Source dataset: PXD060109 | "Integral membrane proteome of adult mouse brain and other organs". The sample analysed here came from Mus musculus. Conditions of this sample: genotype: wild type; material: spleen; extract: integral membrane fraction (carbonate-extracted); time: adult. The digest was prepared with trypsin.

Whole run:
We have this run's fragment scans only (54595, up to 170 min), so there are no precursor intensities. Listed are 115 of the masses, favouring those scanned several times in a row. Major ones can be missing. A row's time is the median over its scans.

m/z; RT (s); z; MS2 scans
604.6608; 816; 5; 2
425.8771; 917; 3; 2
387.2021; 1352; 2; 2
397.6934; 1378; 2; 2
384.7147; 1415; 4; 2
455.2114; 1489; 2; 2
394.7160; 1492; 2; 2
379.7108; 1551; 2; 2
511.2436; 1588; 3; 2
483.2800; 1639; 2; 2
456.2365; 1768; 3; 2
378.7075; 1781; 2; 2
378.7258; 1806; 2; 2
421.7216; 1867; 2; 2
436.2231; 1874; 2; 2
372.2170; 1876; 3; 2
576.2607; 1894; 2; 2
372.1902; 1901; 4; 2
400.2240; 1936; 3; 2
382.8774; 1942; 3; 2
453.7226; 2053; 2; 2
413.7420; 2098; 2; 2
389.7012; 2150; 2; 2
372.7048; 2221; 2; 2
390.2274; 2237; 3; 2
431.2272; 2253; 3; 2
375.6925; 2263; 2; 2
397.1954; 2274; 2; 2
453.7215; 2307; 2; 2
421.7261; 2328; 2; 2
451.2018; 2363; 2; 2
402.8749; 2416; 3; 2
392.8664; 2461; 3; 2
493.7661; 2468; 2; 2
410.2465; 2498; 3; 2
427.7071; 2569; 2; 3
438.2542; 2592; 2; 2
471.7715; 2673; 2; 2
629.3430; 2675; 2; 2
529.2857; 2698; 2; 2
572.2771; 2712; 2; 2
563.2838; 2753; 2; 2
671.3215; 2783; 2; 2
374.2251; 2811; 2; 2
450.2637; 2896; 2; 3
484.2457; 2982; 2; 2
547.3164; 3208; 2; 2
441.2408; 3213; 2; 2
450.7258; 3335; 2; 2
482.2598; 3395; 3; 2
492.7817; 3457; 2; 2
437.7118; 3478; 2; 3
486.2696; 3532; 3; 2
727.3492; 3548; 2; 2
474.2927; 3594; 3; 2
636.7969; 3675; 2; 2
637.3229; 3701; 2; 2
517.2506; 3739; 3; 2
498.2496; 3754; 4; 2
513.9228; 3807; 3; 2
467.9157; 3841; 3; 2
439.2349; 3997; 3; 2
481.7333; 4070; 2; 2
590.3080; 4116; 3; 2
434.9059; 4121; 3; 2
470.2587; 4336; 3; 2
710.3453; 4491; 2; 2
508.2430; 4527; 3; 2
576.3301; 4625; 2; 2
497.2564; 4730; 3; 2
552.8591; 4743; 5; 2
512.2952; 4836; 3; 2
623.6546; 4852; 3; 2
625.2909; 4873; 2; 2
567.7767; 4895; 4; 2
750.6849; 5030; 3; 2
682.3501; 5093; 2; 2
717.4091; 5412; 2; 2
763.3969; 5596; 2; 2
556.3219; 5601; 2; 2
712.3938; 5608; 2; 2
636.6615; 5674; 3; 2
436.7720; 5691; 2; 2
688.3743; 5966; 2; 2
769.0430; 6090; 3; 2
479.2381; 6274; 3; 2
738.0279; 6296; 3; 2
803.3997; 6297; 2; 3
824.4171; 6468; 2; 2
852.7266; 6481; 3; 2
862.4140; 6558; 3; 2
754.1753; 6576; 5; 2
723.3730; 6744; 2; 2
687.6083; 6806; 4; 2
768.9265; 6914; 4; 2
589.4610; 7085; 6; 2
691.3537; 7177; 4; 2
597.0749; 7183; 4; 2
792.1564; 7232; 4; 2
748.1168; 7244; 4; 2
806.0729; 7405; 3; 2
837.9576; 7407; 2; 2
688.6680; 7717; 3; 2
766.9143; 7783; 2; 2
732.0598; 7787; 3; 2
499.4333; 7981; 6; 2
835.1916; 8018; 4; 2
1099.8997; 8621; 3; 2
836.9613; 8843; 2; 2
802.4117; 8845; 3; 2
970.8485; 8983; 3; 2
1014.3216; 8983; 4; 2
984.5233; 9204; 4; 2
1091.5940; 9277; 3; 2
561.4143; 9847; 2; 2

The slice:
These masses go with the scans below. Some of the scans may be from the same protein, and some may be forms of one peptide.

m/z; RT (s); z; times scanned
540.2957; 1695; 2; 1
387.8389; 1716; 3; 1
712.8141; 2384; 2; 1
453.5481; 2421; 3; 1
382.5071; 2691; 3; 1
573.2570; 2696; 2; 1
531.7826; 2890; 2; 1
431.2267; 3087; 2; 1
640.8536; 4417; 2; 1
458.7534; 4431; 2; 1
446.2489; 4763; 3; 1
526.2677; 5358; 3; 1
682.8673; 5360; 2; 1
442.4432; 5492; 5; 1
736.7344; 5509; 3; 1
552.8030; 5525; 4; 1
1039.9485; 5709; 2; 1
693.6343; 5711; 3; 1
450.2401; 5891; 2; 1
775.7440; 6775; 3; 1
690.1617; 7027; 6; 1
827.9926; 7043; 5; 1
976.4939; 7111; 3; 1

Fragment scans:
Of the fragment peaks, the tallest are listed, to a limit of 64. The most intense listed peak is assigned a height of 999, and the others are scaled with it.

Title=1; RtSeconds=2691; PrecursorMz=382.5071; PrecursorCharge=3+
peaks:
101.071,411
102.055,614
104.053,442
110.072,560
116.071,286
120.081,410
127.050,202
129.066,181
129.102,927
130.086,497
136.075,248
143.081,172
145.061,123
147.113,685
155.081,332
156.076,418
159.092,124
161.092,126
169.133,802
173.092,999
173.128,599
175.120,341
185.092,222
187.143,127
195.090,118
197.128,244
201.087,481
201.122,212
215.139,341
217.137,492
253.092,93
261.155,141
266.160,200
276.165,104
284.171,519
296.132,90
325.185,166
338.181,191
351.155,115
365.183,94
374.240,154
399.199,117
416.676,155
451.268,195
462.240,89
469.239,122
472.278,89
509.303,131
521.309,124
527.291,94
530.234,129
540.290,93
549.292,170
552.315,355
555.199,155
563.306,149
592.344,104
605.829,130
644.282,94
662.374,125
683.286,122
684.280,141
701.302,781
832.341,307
Peak assignments: 147.11 -> y1+ | 284.17 -> y2+ | 399.20 -> y3+ | 530.23 -> y4+ | 644.28 -> y5+ | 701.30 -> y6+ | 351.16 -> y6++ | 832.34 -> y7+ | 416.68 -> y7++ | 201.09 -> b2+ | 129.10 -> y1-H2O+ | 130.09 -> y1-NH3+ | 266.16 -> y2-H2O+ | 683.29 -> y6-H2O+ | 684.28 -> y6-NH3+ | 173.09 -> a2+ | 102.06 -> imm. E | 104.05 -> imm. M | 110.07 -> imm. H
Best match: AELMGNMDHK - 0.99

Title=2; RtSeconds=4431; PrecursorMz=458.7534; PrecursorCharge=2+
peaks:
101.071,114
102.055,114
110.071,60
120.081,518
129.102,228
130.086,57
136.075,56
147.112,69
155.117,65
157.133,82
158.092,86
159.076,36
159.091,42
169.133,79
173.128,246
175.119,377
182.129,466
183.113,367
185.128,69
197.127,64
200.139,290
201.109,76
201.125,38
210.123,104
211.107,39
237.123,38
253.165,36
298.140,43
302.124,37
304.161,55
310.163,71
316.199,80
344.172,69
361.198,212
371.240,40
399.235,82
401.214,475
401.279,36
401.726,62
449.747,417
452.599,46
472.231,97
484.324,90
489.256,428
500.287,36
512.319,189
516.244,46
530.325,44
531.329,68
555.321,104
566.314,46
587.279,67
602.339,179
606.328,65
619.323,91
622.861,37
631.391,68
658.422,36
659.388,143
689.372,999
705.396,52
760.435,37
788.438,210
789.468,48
Peak assignments: 175.12 -> y1+ | 361.20 -> y2+ | 489.26 -> y3+ | 602.34 -> y4+ | 689.37 -> y5+ | 788.44 -> y6+ | 158.09 -> y1-NH3+ | 344.17 -> y2-NH3+ | 472.23 -> y3-NH3+ | 210.12 -> b2-H2O+ | 211.11 -> b2-NH3+ | 298.14 -> b3-NH3+ | 101.07 -> a1+ | 200.14 -> a2+ | 449.75 -> parent-H2O++ | 173.13 -> internal SL-CO | 183.11 -> internal SL-H2O | 201.13 -> internal SL | 159.09 -> imm. W
Best match: QVSLQWR - 0.99
Probable second peptide in the scan: LRELFEADPER (3+), giving 304.16 -> y2+ | 399.24 -> b3+ | 401.21 -> y3+ | 512.32 -> b4+ | 516.24 -> y4+ | 587.28 -> y5+ | 659.39 -> b5+

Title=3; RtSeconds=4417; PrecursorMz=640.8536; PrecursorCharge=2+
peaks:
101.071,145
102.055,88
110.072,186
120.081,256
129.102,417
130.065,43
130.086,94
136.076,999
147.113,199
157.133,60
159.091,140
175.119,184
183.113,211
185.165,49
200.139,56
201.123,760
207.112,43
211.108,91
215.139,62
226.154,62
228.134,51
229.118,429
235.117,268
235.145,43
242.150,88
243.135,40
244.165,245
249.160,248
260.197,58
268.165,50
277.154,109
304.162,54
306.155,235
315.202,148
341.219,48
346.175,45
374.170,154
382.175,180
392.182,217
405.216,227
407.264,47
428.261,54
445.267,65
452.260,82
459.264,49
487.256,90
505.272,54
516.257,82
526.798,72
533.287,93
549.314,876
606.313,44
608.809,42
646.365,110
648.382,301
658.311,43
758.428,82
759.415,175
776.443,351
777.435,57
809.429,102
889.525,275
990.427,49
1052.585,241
Peak assignments: 147.11 -> y1+ | 244.17 -> y2+ | 315.20 -> y3+ | 452.26 -> y4+ | 549.31 -> y5+ | 648.38 -> y6+ | 776.44 -> y7+ | 889.53 -> y8+ | 445.27 -> y8++ | 1052.59 -> y9+ | 526.80 -> y9++ | 229.12 -> b2+ | 392.18 -> b3+ | 129.10 -> y1-H2O+ | 130.09 -> y1-NH3+ | 226.15 -> y2-H2O+ | 759.42 -> y7-NH3+ | 211.11 -> b2-H2O+ | 374.17 -> b3-H2O+ | 487.26 -> b4-H2O+ | 102.06 -> a1+ | 201.12 -> a2+ | 200.14 -> internal QV-CO | 228.13 -> internal QV | 235.12 -> internal PH | 242.15 -> internal LQ | 249.16 -> internal YL-CO | 277.15 -> internal YL | 306.16 -> internal PHA | 341.22 -> internal LQV | 405.22 -> internal YLQ | 101.07 -> imm. Q | 110.07 -> imm. H | 136.08 -> imm. Y
Best match: EVYLQVPHAPK - 0.99

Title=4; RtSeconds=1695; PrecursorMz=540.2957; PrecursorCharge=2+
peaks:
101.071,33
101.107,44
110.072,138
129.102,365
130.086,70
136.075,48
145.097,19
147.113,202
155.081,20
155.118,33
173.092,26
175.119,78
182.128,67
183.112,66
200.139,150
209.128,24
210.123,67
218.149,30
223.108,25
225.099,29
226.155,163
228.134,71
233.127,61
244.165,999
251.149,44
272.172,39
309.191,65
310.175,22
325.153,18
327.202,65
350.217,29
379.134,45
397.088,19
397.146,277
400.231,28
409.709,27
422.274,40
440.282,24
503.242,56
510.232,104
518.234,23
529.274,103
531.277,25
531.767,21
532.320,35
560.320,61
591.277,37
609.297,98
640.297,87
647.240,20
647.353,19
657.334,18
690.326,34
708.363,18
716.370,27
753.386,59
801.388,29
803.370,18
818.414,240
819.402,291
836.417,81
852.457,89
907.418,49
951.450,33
Peak assignments: 147.11 -> y1+ | 244.17 -> y2+ | 503.24 -> y5+ | 640.30 -> y6+ | 753.39 -> y7+ | 852.46 -> y8+ | 228.13 -> b2+ | 327.20 -> b3+ | 440.28 -> b4+ | 836.42 -> b8+ | 129.10 -> y1-H2O+ | 130.09 -> y1-NH3+ | 226.16 -> y2-H2O+ | 210.12 -> b2-H2O+ | 309.19 -> b3-H2O+ | 310.18 -> b3-NH3+ | 422.27 -> b4-H2O+ | 560.32 -> b5-NH3+ | 647.35 -> b6-NH3+ | 818.41 -> b8-H2O+ | 819.40 -> b8-NH3+ | 409.71 -> b8-H2O++ | 101.07 -> a1+ | 200.14 -> a2+ | 225.10 -> internal HS | 251.15 -> internal IH | 350.22 -> internal VIH | 397.15 -> internal HSGD | 101.11 -> imm. K | 110.07 -> imm. H
Best match: QVVIHSGDPK - 0.99

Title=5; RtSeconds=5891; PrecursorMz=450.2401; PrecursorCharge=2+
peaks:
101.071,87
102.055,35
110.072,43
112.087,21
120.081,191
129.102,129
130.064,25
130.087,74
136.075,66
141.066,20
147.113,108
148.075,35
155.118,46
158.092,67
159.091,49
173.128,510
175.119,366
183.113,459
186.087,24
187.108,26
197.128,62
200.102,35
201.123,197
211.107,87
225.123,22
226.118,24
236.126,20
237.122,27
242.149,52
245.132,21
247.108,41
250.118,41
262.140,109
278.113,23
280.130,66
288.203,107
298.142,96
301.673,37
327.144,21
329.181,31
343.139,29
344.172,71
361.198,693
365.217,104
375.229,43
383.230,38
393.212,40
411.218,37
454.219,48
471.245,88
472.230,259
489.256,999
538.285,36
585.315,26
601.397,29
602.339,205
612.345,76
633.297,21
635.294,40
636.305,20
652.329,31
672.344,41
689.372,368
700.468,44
Against scan 2, the neutral mass is about 17.03 Da lighter. Recurring here: that scan's y1+, y2+, y3+, y4+ and y5+.
Peak assignments: 175.12 -> y1+ | 361.20 -> y2+ | 489.26 -> y3+ | 602.34 -> y4+ | 301.67 -> y4++ | 689.37 -> y5+ | 211.11 -> b2+ | 298.14 -> b3+ | 411.22 -> b4+ | 158.09 -> y1-NH3+ | 344.17 -> y2-NH3+ | 471.25 -> y3-H2O+ | 472.23 -> y3-NH3+ | 585.32 -> y4-NH3+ | 672.34 -> y5-NH3+ | 280.13 -> b3-H2O+ | 393.21 -> b4-H2O+ | 183.11 -> a2+ | 383.23 -> a4+ | 173.13 -> internal SL-CO | 187.11 -> internal VS | 201.12 -> internal SL | 242.15 -> internal LQ | 329.18 -> internal SLQ | 101.07 -> imm. Q | 112.09 -> imm. R-NH3 | 159.09 -> imm. W
Best match: (pyro)-QVSLQWR - 0.99

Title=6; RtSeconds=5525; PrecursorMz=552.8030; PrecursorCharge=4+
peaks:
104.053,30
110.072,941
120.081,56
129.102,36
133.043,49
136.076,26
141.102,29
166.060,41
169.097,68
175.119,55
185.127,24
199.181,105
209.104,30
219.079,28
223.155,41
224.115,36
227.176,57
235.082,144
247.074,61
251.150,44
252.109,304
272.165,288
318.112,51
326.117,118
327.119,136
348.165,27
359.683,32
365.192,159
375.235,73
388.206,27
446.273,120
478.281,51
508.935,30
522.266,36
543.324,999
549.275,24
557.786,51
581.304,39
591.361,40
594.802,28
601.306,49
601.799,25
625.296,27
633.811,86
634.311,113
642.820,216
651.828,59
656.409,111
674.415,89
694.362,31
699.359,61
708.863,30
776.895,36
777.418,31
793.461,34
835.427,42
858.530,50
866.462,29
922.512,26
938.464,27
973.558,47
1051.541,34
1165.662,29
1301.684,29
Peak assignments: 175.12 -> y1+ | 375.24 -> y3+ | 446.27 -> y4+ | 543.32 -> y5+ | 272.17 -> y5++ | 656.41 -> y6+ | 793.46 -> y7+ | 1165.66 -> y11+ | 922.51 -> y17++ | 252.11 -> b2+ | 365.19 -> b3+ | 478.28 -> b4+ | 591.36 -> b5+ | 835.43 -> b7+ | 522.27 -> b9++ | 557.79 -> b10++ | 601.31 -> b11++ | 651.83 -> b12++ | 776.90 -> b14++ | 235.08 -> b2-NH3+ | 348.17 -> b3-NH3+ | 549.28 -> b10-NH3++ | 642.82 -> b12-H2O++ | 699.36 -> b13-H2O++ | 224.12 -> a2+ | 141.10 -> internal PA-CO | 169.10 -> internal PA | 199.18 -> internal IL-CO | 209.10 -> internal AH | 223.16 -> internal HI-CO | 227.18 -> internal IL | 251.15 -> internal HI | 110.07 -> imm. H
Best match: NHILLEDAHASTLHLPAVTR - 0.99

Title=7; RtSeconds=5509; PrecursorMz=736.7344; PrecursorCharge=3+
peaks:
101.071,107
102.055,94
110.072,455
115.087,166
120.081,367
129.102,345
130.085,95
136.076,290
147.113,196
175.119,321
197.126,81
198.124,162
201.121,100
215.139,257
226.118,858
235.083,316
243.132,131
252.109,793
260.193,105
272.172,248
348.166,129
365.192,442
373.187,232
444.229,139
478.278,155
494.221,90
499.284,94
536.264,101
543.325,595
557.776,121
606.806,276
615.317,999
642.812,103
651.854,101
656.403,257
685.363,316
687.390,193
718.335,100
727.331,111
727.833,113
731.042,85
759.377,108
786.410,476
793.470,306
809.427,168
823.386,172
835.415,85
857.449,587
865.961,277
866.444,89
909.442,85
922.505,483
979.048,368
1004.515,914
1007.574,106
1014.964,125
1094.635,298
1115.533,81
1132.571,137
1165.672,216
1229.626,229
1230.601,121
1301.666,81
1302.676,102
Same neutral mass as scan 6, at another charge and at about the same time. The peaks in common include scan 6's b4+, b10++, y1+, y5+, y6+, y7+, y11+ and y17++.
Peak assignments: 175.12 -> y1+ | 543.33 -> y5+ | 656.40 -> y6+ | 793.47 -> y7+ | 1094.64 -> y10+ | 1165.67 -> y11+ | 687.39 -> y13++ | 809.43 -> y15++ | 865.96 -> y16++ | 922.51 -> y17++ | 979.05 -> y18++ | 252.11 -> b2+ | 365.19 -> b3+ | 478.28 -> b4+ | 557.78 -> b10++ | 857.45 -> y16-NH3++ | 235.08 -> b2-NH3+ | 348.17 -> b3-NH3+ | 642.81 -> b12-H2O++ | 215.14 -> internal TL | 243.13 -> internal LE | 102.06 -> imm. E | 110.07 -> imm. H
Best match: NHILLEDAHASTLHLPAVTR - 0.99

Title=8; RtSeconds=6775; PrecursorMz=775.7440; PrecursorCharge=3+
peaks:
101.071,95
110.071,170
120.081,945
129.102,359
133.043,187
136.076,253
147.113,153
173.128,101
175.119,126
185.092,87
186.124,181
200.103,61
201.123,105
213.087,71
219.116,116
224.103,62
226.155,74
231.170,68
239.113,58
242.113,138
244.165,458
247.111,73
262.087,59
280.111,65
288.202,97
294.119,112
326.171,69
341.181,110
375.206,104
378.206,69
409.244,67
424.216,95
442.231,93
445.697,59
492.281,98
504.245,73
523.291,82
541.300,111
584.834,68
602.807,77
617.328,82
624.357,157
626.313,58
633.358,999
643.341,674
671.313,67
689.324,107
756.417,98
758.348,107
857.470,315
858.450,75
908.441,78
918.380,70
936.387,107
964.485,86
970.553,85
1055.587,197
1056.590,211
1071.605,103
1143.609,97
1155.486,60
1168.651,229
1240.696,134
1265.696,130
Peak assignments: 175.12 -> y1+ | 288.20 -> y2+ | 643.34 -> y5+ | 756.42 -> y6+ | 857.47 -> y7+ | 970.55 -> y8+ | 1071.61 -> y9+ | 1168.65 -> y10+ | 584.83 -> y10++ | 1265.70 -> y11+ | 633.36 -> y11++ | 626.31 -> y5-NH3+ | 624.36 -> y11-H2O++ | 242.11 -> b3-H2O+ | 341.18 -> b4-H2O+ | 442.23 -> b5-H2O+ | 541.30 -> b6-H2O+ | 409.24 -> internal PPTI
Best match: GTTVTVTTDPSPPTITIPEELR - 0.90
Probable second peptide in the scan: YSHTSLSC(cam)FAQENM(ox)AIGKPDLIIEMPK (4+), giving 147.11 -> y1+ | 244.17 -> y2+ | 375.21 -> y3+ | 504.25 -> y4+ | 617.33 -> y5+ | 689.32 -> b6+ | 936.39 -> b8+ | 1240.70 -> y11+

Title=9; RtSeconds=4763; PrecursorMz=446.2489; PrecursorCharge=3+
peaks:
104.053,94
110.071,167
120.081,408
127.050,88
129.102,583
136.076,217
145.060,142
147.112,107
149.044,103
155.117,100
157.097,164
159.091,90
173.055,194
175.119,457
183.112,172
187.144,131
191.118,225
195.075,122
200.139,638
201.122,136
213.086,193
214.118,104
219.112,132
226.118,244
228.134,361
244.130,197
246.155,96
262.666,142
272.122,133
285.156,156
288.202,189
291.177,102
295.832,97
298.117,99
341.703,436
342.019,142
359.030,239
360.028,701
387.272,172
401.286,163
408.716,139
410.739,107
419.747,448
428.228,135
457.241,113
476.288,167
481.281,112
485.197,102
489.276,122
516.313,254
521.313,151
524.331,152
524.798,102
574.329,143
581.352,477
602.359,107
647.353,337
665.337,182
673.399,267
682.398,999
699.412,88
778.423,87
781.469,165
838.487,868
Peak assignments: 175.12 -> y1+ | 288.20 -> y2+ | 387.27 -> y3+ | 524.33 -> y4+ | 262.67 -> y4++ | 581.35 -> y5+ | 291.18 -> y5++ | 682.40 -> y6+ | 341.70 -> y6++ | 781.47 -> y7+ | 838.49 -> y8+ | 419.75 -> y8++ | 476.29 -> y9++ | 173.06 -> b2+ | 272.12 -> b3+ | 410.74 -> y8-H2O++ | 524.80 -> y10-NH3++ | 574.33 -> y11-NH3++ | 145.06 -> a2+ | 244.13 -> a3+ | 129.10 -> internal GV-CO | 157.10 -> internal GV | 183.11 -> internal VT-H2O | 200.14 -> internal NL-CO | 201.12 -> internal VT | 214.12 -> internal VN | 228.13 -> internal NL | 285.16 -> internal NLG | 110.07 -> imm. H
Best match: DGVNLGVTGHVLR - 0.99

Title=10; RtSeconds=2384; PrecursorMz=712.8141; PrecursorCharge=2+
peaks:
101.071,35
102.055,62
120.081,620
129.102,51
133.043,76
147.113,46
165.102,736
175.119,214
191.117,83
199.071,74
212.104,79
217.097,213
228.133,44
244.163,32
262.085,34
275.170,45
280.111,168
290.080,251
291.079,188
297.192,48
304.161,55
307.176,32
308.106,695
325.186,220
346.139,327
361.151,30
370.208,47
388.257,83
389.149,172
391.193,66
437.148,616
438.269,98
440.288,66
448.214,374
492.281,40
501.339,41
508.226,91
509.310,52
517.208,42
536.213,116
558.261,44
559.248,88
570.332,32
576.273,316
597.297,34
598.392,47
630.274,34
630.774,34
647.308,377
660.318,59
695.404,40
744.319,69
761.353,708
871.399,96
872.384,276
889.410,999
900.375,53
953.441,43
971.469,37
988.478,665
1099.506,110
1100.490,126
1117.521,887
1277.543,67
Peak assignments: 175.12 -> y1+ | 304.16 -> y2+ | 391.19 -> y3+ | 448.21 -> y4+ | 576.27 -> y5+ | 647.31 -> y6+ | 761.35 -> y7+ | 889.41 -> y8+ | 988.48 -> y9+ | 1117.52 -> y10+ | 1277.54 -> y11+ | 308.11 -> b2+ | 437.15 -> b3+ | 536.21 -> b4+ | 558.26 -> y5-H2O+ | 559.25 -> y5-NH3+ | 744.32 -> y7-NH3+ | 871.40 -> y8-H2O+ | 872.38 -> y8-NH3+ | 1099.51 -> y10-H2O+ | 1100.49 -> y10-NH3+ | 280.11 -> a2+ | 228.13 -> internal VQ | 262.09 -> internal C(cam)E-CO | 290.08 -> internal C(cam)E | 389.15 -> internal C(cam)EV | 517.21 -> internal C(cam)EVQ | 101.07 -> imm. Q | 102.06 -> imm. E | 120.08 -> imm. F | 133.04 -> imm. C(cam)
Best match: FC(cam)EVQNAQGSER - 0.99

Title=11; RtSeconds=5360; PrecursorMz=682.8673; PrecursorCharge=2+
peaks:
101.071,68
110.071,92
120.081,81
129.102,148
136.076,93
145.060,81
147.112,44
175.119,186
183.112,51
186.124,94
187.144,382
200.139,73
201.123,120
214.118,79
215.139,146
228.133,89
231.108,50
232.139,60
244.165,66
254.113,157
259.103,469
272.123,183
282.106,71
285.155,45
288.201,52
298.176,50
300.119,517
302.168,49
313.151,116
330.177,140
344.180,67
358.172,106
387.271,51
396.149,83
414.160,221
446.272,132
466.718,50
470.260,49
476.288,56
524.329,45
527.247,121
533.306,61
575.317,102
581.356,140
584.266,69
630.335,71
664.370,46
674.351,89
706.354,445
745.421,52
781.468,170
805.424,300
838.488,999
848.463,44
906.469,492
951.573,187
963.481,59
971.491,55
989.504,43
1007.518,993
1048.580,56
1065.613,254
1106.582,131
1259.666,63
Relative to scan 9, this peptide measures about 28.00 Da heavier. The peaks in common include scan 9's y1+, y2+, y3+, y4+, y5+, y7+, y8+ and y9++. Moved by the same mass: that scan's b3+ to 300.12.
Peak assignments: 175.12 -> y1+ | 288.20 -> y2+ | 387.27 -> y3+ | 524.33 -> y4+ | 581.36 -> y5+ | 781.47 -> y7+ | 838.49 -> y8+ | 951.57 -> y9+ | 476.29 -> y9++ | 1065.61 -> y10+ | 533.31 -> y10++ | 300.12 -> b3+ | 414.16 -> b4+ | 527.25 -> b5+ | 584.27 -> b6+ | 1048.58 -> y10-NH3+ | 282.11 -> b3-H2O+ | 396.15 -> b4-H2O+ | 272.12 -> a3+ | 674.35 -> parent-NH3++ | 285.16 -> internal NLG | 110.07 -> imm. H
Best match: (fo)-DGVNLGVTGHVLR - 0.75

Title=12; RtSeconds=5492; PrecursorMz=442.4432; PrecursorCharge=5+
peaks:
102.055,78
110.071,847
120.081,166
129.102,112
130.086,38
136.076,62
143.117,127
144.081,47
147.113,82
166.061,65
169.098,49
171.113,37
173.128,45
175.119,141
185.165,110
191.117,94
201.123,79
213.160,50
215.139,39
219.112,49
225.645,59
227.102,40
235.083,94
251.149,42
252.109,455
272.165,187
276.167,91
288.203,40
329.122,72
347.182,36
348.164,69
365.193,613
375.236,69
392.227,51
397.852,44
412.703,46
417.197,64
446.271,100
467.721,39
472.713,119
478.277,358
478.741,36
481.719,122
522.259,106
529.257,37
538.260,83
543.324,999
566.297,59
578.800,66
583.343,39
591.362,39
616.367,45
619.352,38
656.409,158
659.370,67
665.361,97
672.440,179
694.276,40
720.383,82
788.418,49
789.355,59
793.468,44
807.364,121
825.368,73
Same neutral mass as scan 7, at another charge and at about the same time. Shared peaks include that scan's b2+, b3+, b4+, y1+, y5+, y6+ and y7+.
Peak assignments: 175.12 -> y1+ | 276.17 -> y2+ | 375.24 -> y3+ | 446.27 -> y4+ | 543.32 -> y5+ | 272.17 -> y5++ | 656.41 -> y6+ | 793.47 -> y7+ | 583.34 -> y11++ | 252.11 -> b2+ | 365.19 -> b3+ | 478.28 -> b4+ | 591.36 -> b5+ | 235.08 -> b2-NH3+ | 347.18 -> b3-H2O+ | 348.16 -> b3-NH3+ | 143.12 -> internal AV-CO | 169.10 -> internal PA | 171.11 -> internal AV | 173.13 -> internal VT-CO | 201.12 -> internal VT | 215.14 -> internal TL | 251.15 -> internal HI | 102.06 -> imm. E | 110.07 -> imm. H
Best match: NHILLEDAHASTLHLPAVTR - 0.99

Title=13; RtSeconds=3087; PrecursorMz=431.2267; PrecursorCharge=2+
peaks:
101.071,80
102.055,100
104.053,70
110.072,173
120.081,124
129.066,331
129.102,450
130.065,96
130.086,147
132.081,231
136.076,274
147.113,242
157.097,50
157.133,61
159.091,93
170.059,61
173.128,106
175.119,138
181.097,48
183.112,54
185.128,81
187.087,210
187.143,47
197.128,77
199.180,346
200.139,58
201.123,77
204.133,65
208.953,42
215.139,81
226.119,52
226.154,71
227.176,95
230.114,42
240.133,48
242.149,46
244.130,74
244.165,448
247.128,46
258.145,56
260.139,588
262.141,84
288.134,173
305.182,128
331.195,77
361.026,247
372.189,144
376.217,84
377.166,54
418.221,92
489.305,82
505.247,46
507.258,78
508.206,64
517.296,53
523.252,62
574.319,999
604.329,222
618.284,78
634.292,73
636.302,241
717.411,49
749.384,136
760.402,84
Peak assignments: 147.11 -> y1+ | 244.17 -> y2+ | 331.20 -> y3+ | 517.30 -> y5+ | 574.32 -> y6+ | 760.40 -> y7+ | 288.13 -> b2+ | 618.28 -> b6+ | 129.10 -> y1-H2O+ | 130.09 -> y1-NH3+ | 226.15 -> y2-H2O+ | 372.19 -> y7-NH3++ | 260.14 -> a2+ | 226.12 -> internal GVS-H2O | 244.13 -> internal GVS | 159.09 -> imm. W
Best match: TWGVSSPK - 0.99

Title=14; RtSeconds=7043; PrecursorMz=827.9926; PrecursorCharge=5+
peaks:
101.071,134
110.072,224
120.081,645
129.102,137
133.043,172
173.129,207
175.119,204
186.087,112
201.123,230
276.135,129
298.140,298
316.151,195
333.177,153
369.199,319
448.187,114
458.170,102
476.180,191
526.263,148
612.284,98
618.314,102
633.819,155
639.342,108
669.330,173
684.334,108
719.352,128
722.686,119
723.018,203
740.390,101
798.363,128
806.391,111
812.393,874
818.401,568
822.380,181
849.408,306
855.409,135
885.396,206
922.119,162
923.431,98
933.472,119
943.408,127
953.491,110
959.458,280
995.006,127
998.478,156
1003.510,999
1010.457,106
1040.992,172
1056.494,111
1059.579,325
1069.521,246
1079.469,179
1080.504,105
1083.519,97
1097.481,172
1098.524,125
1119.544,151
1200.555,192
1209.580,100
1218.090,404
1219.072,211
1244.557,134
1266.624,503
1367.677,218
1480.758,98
Peak assignments: 175.12 -> y1+ | 369.20 -> y3+ | 612.28 -> y5+ | 798.36 -> y6+ | 885.40 -> y7+ | 998.48 -> y8+ | 1069.52 -> y9+ | 1200.56 -> y10+ | 959.46 -> y16++ | 1040.99 -> y17++ | 1218.09 -> y21++ | 812.39 -> y21+++ | 855.41 -> y22+++ | 922.12 -> y24+++ | 186.09 -> b2+ | 822.38 -> b8+ | 923.43 -> b9+ | 1010.46 -> b10+ | 1097.48 -> b11+ | 1244.56 -> b12+ | 526.26 -> y9-H2O++ | 1209.58 -> y21-NH3++ | 1079.47 -> b11-H2O+ | 173.13 -> internal VT-CO | 201.12 -> internal VT | 276.14 -> internal FQ | 101.07 -> imm. Q | 110.07 -> imm. H | 120.08 -> imm. F
Best match: GQDPTHSVTSSFQSLEPTGVYHQTTLHMALSWQDHGR - 0.99

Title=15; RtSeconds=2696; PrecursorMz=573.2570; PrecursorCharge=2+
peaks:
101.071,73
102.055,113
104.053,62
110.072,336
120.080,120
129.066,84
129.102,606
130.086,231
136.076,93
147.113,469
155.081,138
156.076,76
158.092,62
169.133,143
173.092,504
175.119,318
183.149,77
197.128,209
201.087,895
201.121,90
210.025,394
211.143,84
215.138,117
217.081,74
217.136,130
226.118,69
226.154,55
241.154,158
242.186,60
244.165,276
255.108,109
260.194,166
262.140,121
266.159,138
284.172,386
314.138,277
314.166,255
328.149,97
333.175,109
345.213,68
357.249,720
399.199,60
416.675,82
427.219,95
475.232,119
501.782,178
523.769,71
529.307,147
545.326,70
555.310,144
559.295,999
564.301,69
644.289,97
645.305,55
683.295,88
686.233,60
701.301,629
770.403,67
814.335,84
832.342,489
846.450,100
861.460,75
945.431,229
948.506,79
The same neutral mass as scan 1, at another charge and at about the same time. Recurring here: scan 1's b2+, y1+, y2+, y3+, y5+, y6+, y7+ and y7++.
Peak assignments: 147.11 -> y1+ | 284.17 -> y2+ | 399.20 -> y3+ | 644.29 -> y5+ | 701.30 -> y6+ | 832.34 -> y7+ | 416.68 -> y7++ | 945.43 -> y8+ | 201.09 -> b2+ | 314.17 -> b3+ | 129.10 -> y1-H2O+ | 130.09 -> y1-NH3+ | 266.16 -> y2-H2O+ | 683.30 -> y6-H2O+ | 814.34 -> y7-H2O+ | 173.09 -> a2+ | 102.06 -> imm. E | 104.05 -> imm. M | 110.07 -> imm. H
Best match: AELMGNMDHK - 0.99

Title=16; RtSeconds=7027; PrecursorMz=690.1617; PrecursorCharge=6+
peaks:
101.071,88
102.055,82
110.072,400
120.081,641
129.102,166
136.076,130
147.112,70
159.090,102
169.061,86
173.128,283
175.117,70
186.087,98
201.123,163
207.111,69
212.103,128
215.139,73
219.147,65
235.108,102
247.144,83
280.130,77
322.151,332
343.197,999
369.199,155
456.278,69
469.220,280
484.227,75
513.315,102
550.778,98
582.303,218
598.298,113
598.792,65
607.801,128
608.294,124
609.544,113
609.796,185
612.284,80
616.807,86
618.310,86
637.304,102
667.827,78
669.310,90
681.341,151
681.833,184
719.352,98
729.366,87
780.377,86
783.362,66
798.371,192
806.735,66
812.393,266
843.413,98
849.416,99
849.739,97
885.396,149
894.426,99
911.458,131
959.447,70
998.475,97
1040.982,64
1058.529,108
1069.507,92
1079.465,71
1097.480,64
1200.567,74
Same neutral mass as scan 14, in a different charge state and at about the same time. The peaks in common include scan 14's y6+, y7+, y8+, y9+, y10+, y16++, y17++ and y21+++.
Peak assignments: 175.12 -> y1+ | 369.20 -> y3+ | 484.23 -> y4+ | 612.28 -> y5+ | 798.37 -> y6+ | 885.40 -> y7+ | 998.48 -> y8+ | 1069.51 -> y9+ | 1200.57 -> y10+ | 669.31 -> y11++ | 959.45 -> y16++ | 1040.98 -> y17++ | 812.39 -> y21+++ | 186.09 -> b2+ | 1097.48 -> b11+ | 169.06 -> b2-NH3+ | 1079.47 -> b11-H2O+ | 101.07 -> imm. Q | 102.06 -> imm. E | 110.07 -> imm. H | 120.08 -> imm. F | 136.08 -> imm. Y | 159.09 -> imm. W
Best match: GQDPTHSVTSSFQSLEPTGVYHQTTLHMALSWQDHGR - 0.90

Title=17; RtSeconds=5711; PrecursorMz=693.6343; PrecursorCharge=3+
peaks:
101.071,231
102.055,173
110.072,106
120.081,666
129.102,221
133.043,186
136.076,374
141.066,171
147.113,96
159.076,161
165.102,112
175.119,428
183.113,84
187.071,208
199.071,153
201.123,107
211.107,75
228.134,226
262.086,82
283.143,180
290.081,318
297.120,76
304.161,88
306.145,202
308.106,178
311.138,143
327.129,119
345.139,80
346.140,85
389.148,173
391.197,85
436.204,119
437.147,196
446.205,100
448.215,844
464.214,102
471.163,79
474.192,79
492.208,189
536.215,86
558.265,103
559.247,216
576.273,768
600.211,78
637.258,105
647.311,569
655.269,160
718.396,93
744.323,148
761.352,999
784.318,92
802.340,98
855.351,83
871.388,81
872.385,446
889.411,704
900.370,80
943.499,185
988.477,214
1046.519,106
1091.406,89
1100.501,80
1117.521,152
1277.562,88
Against scan 10, this peptide measures about 654.27 Da heavier. Recurring here: scan 10's y4+, y5+, y6+, y7+, y8+, y9+, y10+ and y11+. Moved by the same mass: that scan's b3+ to 1091.41 (b9+ here).
Peak assignments: 175.12 -> y1+ | 304.16 -> y2+ | 391.20 -> y3+ | 448.22 -> y4+ | 576.27 -> y5+ | 647.31 -> y6+ | 761.35 -> y7+ | 889.41 -> y8+ | 988.48 -> y9+ | 1117.52 -> y10+ | 1277.56 -> y11+ | 187.07 -> b2+ | 345.14 -> b4+ | 492.21 -> b5+ | 655.27 -> b6+ | 802.34 -> b7+ | 1091.41 -> b9+ | 558.27 -> y5-H2O+ | 559.25 -> y5-NH3+ | 744.32 -> y7-NH3+ | 872.39 -> y8-NH3+ | 436.20 -> y8-H2O++ | 1100.50 -> y10-NH3+ | 327.13 -> b4-H2O+ | 474.19 -> b5-H2O+ | 637.26 -> b6-H2O+ | 159.08 -> a2+ | 464.21 -> a5+ | 228.13 -> internal VQ | 262.09 -> internal C(cam)E-CO | 283.14 -> internal FY-CO | 290.08 -> internal C(cam)E | 306.15 -> internal TGF | 308.11 -> internal FC(cam) | 311.14 -> internal FY | 389.15 -> internal C(cam)EV | 437.15 -> internal FC(cam)E | 536.22 -> internal FC(cam)EV | 600.21 -> internal YFC(cam)E | 101.07 -> imm. Q | 102.06 -> imm. E | 120.08 -> imm. F | 133.04 -> imm. C(cam) | 136.08 -> imm. Y
Best match: ADTGFYFC(cam)EVQNAQGSER - 0.99

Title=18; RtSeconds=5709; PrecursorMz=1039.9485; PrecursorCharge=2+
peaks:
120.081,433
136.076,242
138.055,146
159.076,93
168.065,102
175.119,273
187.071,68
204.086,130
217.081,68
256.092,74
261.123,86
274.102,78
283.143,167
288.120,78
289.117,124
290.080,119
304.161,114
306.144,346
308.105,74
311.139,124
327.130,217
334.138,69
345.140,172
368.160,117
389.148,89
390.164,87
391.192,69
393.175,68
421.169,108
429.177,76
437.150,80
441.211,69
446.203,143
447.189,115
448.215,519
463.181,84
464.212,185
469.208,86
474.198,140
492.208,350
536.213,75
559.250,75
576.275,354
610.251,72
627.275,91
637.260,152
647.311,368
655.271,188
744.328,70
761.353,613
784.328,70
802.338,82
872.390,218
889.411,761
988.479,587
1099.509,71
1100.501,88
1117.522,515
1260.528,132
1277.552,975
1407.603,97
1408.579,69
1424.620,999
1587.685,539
Same neutral mass as scan 17, at another charge and at about the same time. Recurring here: scan 17's y4+, y5+, y6+, y7+, y8+, y9+, y10+ and y11+.
Peak assignments: 175.12 -> y1+ | 304.16 -> y2+ | 391.19 -> y3+ | 448.22 -> y4+ | 576.28 -> y5+ | 647.31 -> y6+ | 761.35 -> y7+ | 889.41 -> y8+ | 988.48 -> y9+ | 1117.52 -> y10+ | 1277.55 -> y11+ | 1424.62 -> y12+ | 1587.69 -> y13+ | 187.07 -> b2+ | 288.12 -> b3+ | 345.14 -> b4+ | 492.21 -> b5+ | 655.27 -> b6+ | 802.34 -> b7+ | 559.25 -> y5-NH3+ | 744.33 -> y7-NH3+ | 872.39 -> y8-NH3+ | 1099.51 -> y10-H2O+ | 1100.50 -> y10-NH3+ | 1260.53 -> y11-NH3+ | 1407.60 -> y12-NH3+ | 327.13 -> b4-H2O+ | 474.20 -> b5-H2O+ | 637.26 -> b6-H2O+ | 784.33 -> b7-H2O+ | 159.08 -> a2+ | 464.21 -> a5+ | 627.28 -> a6+ | 217.08 -> internal DT | 256.09 -> internal DTG-H2O | 274.10 -> internal DTG | 283.14 -> internal FY-CO | 290.08 -> internal C(cam)E | 306.14 -> internal TGF | 308.11 -> internal FC(cam) | 311.14 -> internal FY | 368.16 -> internal GFY | 389.15 -> internal C(cam)EV | 421.17 -> internal DTGF | 437.15 -> internal FC(cam)E | 469.21 -> internal TGFY | 536.21 -> internal FC(cam)EV | 120.08 -> imm. F | 136.08 -> imm. Y
Best match: ADTGFYFC(cam)EVQNAQGSER - 0.99

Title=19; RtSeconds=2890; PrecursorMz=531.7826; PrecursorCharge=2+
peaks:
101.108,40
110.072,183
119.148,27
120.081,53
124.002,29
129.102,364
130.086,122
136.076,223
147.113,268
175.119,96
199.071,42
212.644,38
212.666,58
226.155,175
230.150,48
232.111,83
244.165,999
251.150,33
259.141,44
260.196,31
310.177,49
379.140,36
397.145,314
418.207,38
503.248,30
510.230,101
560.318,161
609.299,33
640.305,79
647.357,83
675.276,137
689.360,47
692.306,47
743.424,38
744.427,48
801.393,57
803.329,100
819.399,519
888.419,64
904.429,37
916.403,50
Relative to scan 4, the neutral mass is about 17.03 Da lighter. The peaks in common include scan 4's y1+, y2+, y5+ and y6+. Moved by the same mass: that scan's b3+ to 310.18, b8+ to 819.40.
Peak assignments: 147.11 -> y1+ | 244.17 -> y2+ | 503.25 -> y5+ | 640.31 -> y6+ | 310.18 -> b3+ | 560.32 -> b5+ | 647.36 -> b6+ | 819.40 -> b8+ | 129.10 -> y1-H2O+ | 130.09 -> y1-NH3+ | 226.16 -> y2-H2O+ | 801.39 -> b8-H2O+ | 251.15 -> internal IH | 397.15 -> internal HSGD | 101.11 -> imm. K | 110.07 -> imm. H
Best match: (pyro)-QVVIHSGDPK - 0.99

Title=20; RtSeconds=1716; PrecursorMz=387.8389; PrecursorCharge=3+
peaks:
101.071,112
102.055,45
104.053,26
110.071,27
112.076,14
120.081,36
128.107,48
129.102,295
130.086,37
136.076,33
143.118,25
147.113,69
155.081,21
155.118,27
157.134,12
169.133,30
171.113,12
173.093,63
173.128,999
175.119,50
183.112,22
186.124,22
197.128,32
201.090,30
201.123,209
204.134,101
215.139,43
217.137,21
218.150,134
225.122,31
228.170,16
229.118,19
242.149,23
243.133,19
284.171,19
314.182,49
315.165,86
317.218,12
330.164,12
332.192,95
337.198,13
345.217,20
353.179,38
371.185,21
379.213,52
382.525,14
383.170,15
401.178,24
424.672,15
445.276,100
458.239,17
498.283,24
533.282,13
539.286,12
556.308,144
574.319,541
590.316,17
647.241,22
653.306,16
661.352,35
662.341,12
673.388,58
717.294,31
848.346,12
Relative to scan 1, the neutral mass is about 16.00 Da heavier. Shared peaks include that scan's b2+, y1+ and y2+. Moved by the same mass, divided by the ion's charge: scan 1's y6+ to 717.29, y7+ to 848.35, y7++ to 424.67.
Peak assignments: 147.11 -> y1+ | 284.17 -> y2+ | 717.29 -> y6+ | 848.35 -> y7+ | 424.67 -> y7++ | 201.09 -> b2+ | 129.10 -> y1-H2O+ | 130.09 -> y1-NH3+ | 173.09 -> a2+ | 102.06 -> imm. E | 104.05 -> imm. M | 110.07 -> imm. H
Best match: AELMGNM(ox)DHK - 0.80 / AELM(ox)GNMDHK - 0.05
Localization is not certain.

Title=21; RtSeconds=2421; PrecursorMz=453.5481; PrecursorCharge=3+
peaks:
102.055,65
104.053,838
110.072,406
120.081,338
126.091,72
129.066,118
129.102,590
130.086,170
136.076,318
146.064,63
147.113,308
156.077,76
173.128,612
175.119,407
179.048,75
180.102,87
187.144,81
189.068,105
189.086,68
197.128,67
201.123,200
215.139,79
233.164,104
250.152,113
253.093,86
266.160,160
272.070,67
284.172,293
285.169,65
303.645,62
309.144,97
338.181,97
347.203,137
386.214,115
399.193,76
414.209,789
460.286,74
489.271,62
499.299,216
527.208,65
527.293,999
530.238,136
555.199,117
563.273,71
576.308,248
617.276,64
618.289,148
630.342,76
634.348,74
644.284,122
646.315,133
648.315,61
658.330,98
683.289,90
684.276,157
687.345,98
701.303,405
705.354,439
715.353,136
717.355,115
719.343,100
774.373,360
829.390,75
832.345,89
Compared with scan 1, the neutral mass is about 213.12 Da heavier. Shared peaks include scan 1's y1+, y2+, y3+, y4+, y5+, y6+ and y7+. Shifted by that mass: scan 1's b2+ to 414.21 (b4+ here).
Peak assignments: 147.11 -> y1+ | 284.17 -> y2+ | 399.19 -> y3+ | 530.24 -> y4+ | 644.28 -> y5+ | 701.30 -> y6+ | 832.35 -> y7+ | 285.17 -> b3+ | 414.21 -> b4+ | 527.29 -> b5+ | 658.33 -> b6+ | 715.35 -> b7+ | 829.39 -> b8+ | 129.10 -> y1-H2O+ | 130.09 -> y1-NH3+ | 266.16 -> y2-H2O+ | 683.29 -> y6-H2O+ | 684.28 -> y6-NH3+ | 386.21 -> a4+ | 499.30 -> a5+ | 630.34 -> a6+ | 189.07 -> internal MG | 253.09 -> internal DH | 102.06 -> imm. E | 104.05 -> imm. M | 110.07 -> imm. H
Best match: GRAELMGNMDHK - 0.99

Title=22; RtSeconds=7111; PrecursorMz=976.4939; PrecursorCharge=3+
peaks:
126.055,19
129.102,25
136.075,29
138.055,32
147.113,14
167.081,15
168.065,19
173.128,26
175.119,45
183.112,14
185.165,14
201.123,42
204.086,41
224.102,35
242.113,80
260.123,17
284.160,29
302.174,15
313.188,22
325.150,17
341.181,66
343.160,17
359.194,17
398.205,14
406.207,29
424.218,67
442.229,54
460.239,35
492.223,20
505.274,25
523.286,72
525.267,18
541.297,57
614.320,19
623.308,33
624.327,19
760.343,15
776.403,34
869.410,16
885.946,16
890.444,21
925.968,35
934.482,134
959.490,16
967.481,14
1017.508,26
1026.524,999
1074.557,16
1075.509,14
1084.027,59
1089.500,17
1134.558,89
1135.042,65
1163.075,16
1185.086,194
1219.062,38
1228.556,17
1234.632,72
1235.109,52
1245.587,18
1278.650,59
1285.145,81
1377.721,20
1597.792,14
Compared with scan 8, the neutral mass is about 602.25 Da heavier. The peaks in common include scan 8's y1+. Shifted by that mass, divided by the ion's charge: that scan's y2+ to 890.44 (y7+ here), y5+ to 1245.59 (y10+ here), y10++ to 885.95 (y15++ here), y11++ to 934.48 (y16++ here).
Peak assignments: 175.12 -> y1+ | 492.22 -> y4+ | 890.44 -> y7+ | 1245.59 -> y10+ | 885.95 -> y15++ | 934.48 -> y16++ | 1026.52 -> y18++ | 1084.03 -> y19++ | 1134.56 -> y20++ | 1185.09 -> y21++ | 1234.63 -> y22++ | 1285.15 -> y23++ | 260.12 -> b3+ | 359.19 -> b4+ | 460.24 -> b5+ | 760.34 -> y6-NH3+ | 1228.56 -> y10-NH3+ | 925.97 -> y16-NH3++ | 1017.51 -> y18-H2O++ | 242.11 -> b3-H2O+ | 341.18 -> b4-H2O+ | 442.23 -> b5-H2O+ | 541.30 -> b6-H2O+ | 173.13 -> internal TV-CO | 183.11 -> internal TV-H2O | 201.12 -> internal TV
Best match: GTTVTVTTDPSPPTITIPEELREGMER - 0.99

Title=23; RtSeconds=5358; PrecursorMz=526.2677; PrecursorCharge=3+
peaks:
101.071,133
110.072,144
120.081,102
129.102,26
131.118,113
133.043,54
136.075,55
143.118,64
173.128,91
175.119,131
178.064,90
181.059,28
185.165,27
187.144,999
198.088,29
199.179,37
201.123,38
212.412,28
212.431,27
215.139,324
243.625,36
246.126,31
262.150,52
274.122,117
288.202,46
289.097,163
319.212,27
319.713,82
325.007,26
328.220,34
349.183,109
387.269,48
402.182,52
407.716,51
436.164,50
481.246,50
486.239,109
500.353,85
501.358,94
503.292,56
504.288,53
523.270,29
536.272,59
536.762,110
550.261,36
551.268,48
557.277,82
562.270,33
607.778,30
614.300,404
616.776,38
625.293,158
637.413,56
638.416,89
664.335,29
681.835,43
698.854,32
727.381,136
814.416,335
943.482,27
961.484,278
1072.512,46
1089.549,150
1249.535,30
Peak assignments: 175.12 -> y1+ | 262.15 -> y2+ | 349.18 -> y3+ | 486.24 -> y4+ | 243.63 -> y4++ | 557.28 -> y5+ | 614.30 -> y6+ | 727.38 -> y7+ | 814.42 -> y8+ | 407.72 -> y8++ | 961.48 -> y9+ | 481.25 -> y9++ | 1089.55 -> y10+ | 625.29 -> y11++ | 681.84 -> y12++ | 215.14 -> b2+ | 328.22 -> b3+ | 943.48 -> y9-H2O+ | 1072.51 -> y10-NH3+ | 536.27 -> y10-H2O++ | 536.76 -> y10-NH3++ | 616.78 -> y11-NH3++ | 187.14 -> a2+ | 173.13 -> internal SL-CO | 201.12 -> internal SL | 246.13 -> internal LC(cam)-CO | 274.12 -> internal LC(cam) | 289.10 -> internal C(cam)Q | 402.18 -> internal LC(cam)Q | 436.16 -> internal C(cam)QF | 101.07 -> imm. Q | 110.07 -> imm. H | 120.08 -> imm. F | 133.04 -> imm. C(cam)
Best match: TLLC(cam)QFSLGAHSSR - 0.99

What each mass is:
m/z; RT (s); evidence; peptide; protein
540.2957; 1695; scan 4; QVVIHSGDPK; Siglec1
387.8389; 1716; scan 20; AELMGNM(ox)DHK (site uncertain); Siglec1
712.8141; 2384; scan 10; FC(cam)EVQNAQGSER; Siglec1
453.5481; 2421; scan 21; GRAELMGNMDHK; Siglec1
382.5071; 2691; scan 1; AELMGNMDHK; Siglec1
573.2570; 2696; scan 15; AELMGNMDHK; Siglec1
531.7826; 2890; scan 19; (pyro)-QVVIHSGDPK; Siglec1
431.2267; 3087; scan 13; TWGVSSPK; Siglec1
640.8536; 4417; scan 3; EVYLQVPHAPK; Siglec1
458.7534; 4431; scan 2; QVSLQWR; Siglec1
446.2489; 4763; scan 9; DGVNLGVTGHVLR; Siglec1
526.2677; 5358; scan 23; TLLC(cam)QFSLGAHSSR; Siglec1
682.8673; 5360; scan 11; (fo)-DGVNLGVTGHVLR (uncertain); Siglec1, if the peptide is right
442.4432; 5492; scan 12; NHILLEDAHASTLHLPAVTR; Siglec1
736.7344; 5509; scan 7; NHILLEDAHASTLHLPAVTR; Siglec1
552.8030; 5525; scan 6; NHILLEDAHASTLHLPAVTR; Siglec1
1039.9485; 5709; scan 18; ADTGFYFC(cam)EVQNAQGSER; Siglec1
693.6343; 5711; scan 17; ADTGFYFC(cam)EVQNAQGSER; Siglec1
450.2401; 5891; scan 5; (pyro)-QVSLQWR; Siglec1
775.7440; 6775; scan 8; GTTVTVTTDPSPPTITIPEELR; Siglec1
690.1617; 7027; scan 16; GQDPTHSVTSSFQSLEPTGVYHQTTLHMALSWQDHGR; Siglec1
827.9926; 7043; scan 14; GQDPTHSVTSSFQSLEPTGVYHQTTLHMALSWQDHGR; Siglec1
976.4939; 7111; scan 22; GTTVTVTTDPSPPTITIPEELREGMER; Siglec1

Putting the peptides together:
- Scans 1, 2, 3, 4, 5, 6, 7, 8, 9, 10, 12, 13, 14, 15, 16, 17, 18, 19, 20, 21, 22 and 23: 14 peptides of Sialoadhesin (Siglec1, Q62230). These scans cover residues 20-27, 68-77, 85-96, 130-156, 171-228, 230-240, 280-292 and 364-401 of its 1695 residues. Scan 11 may belong here too.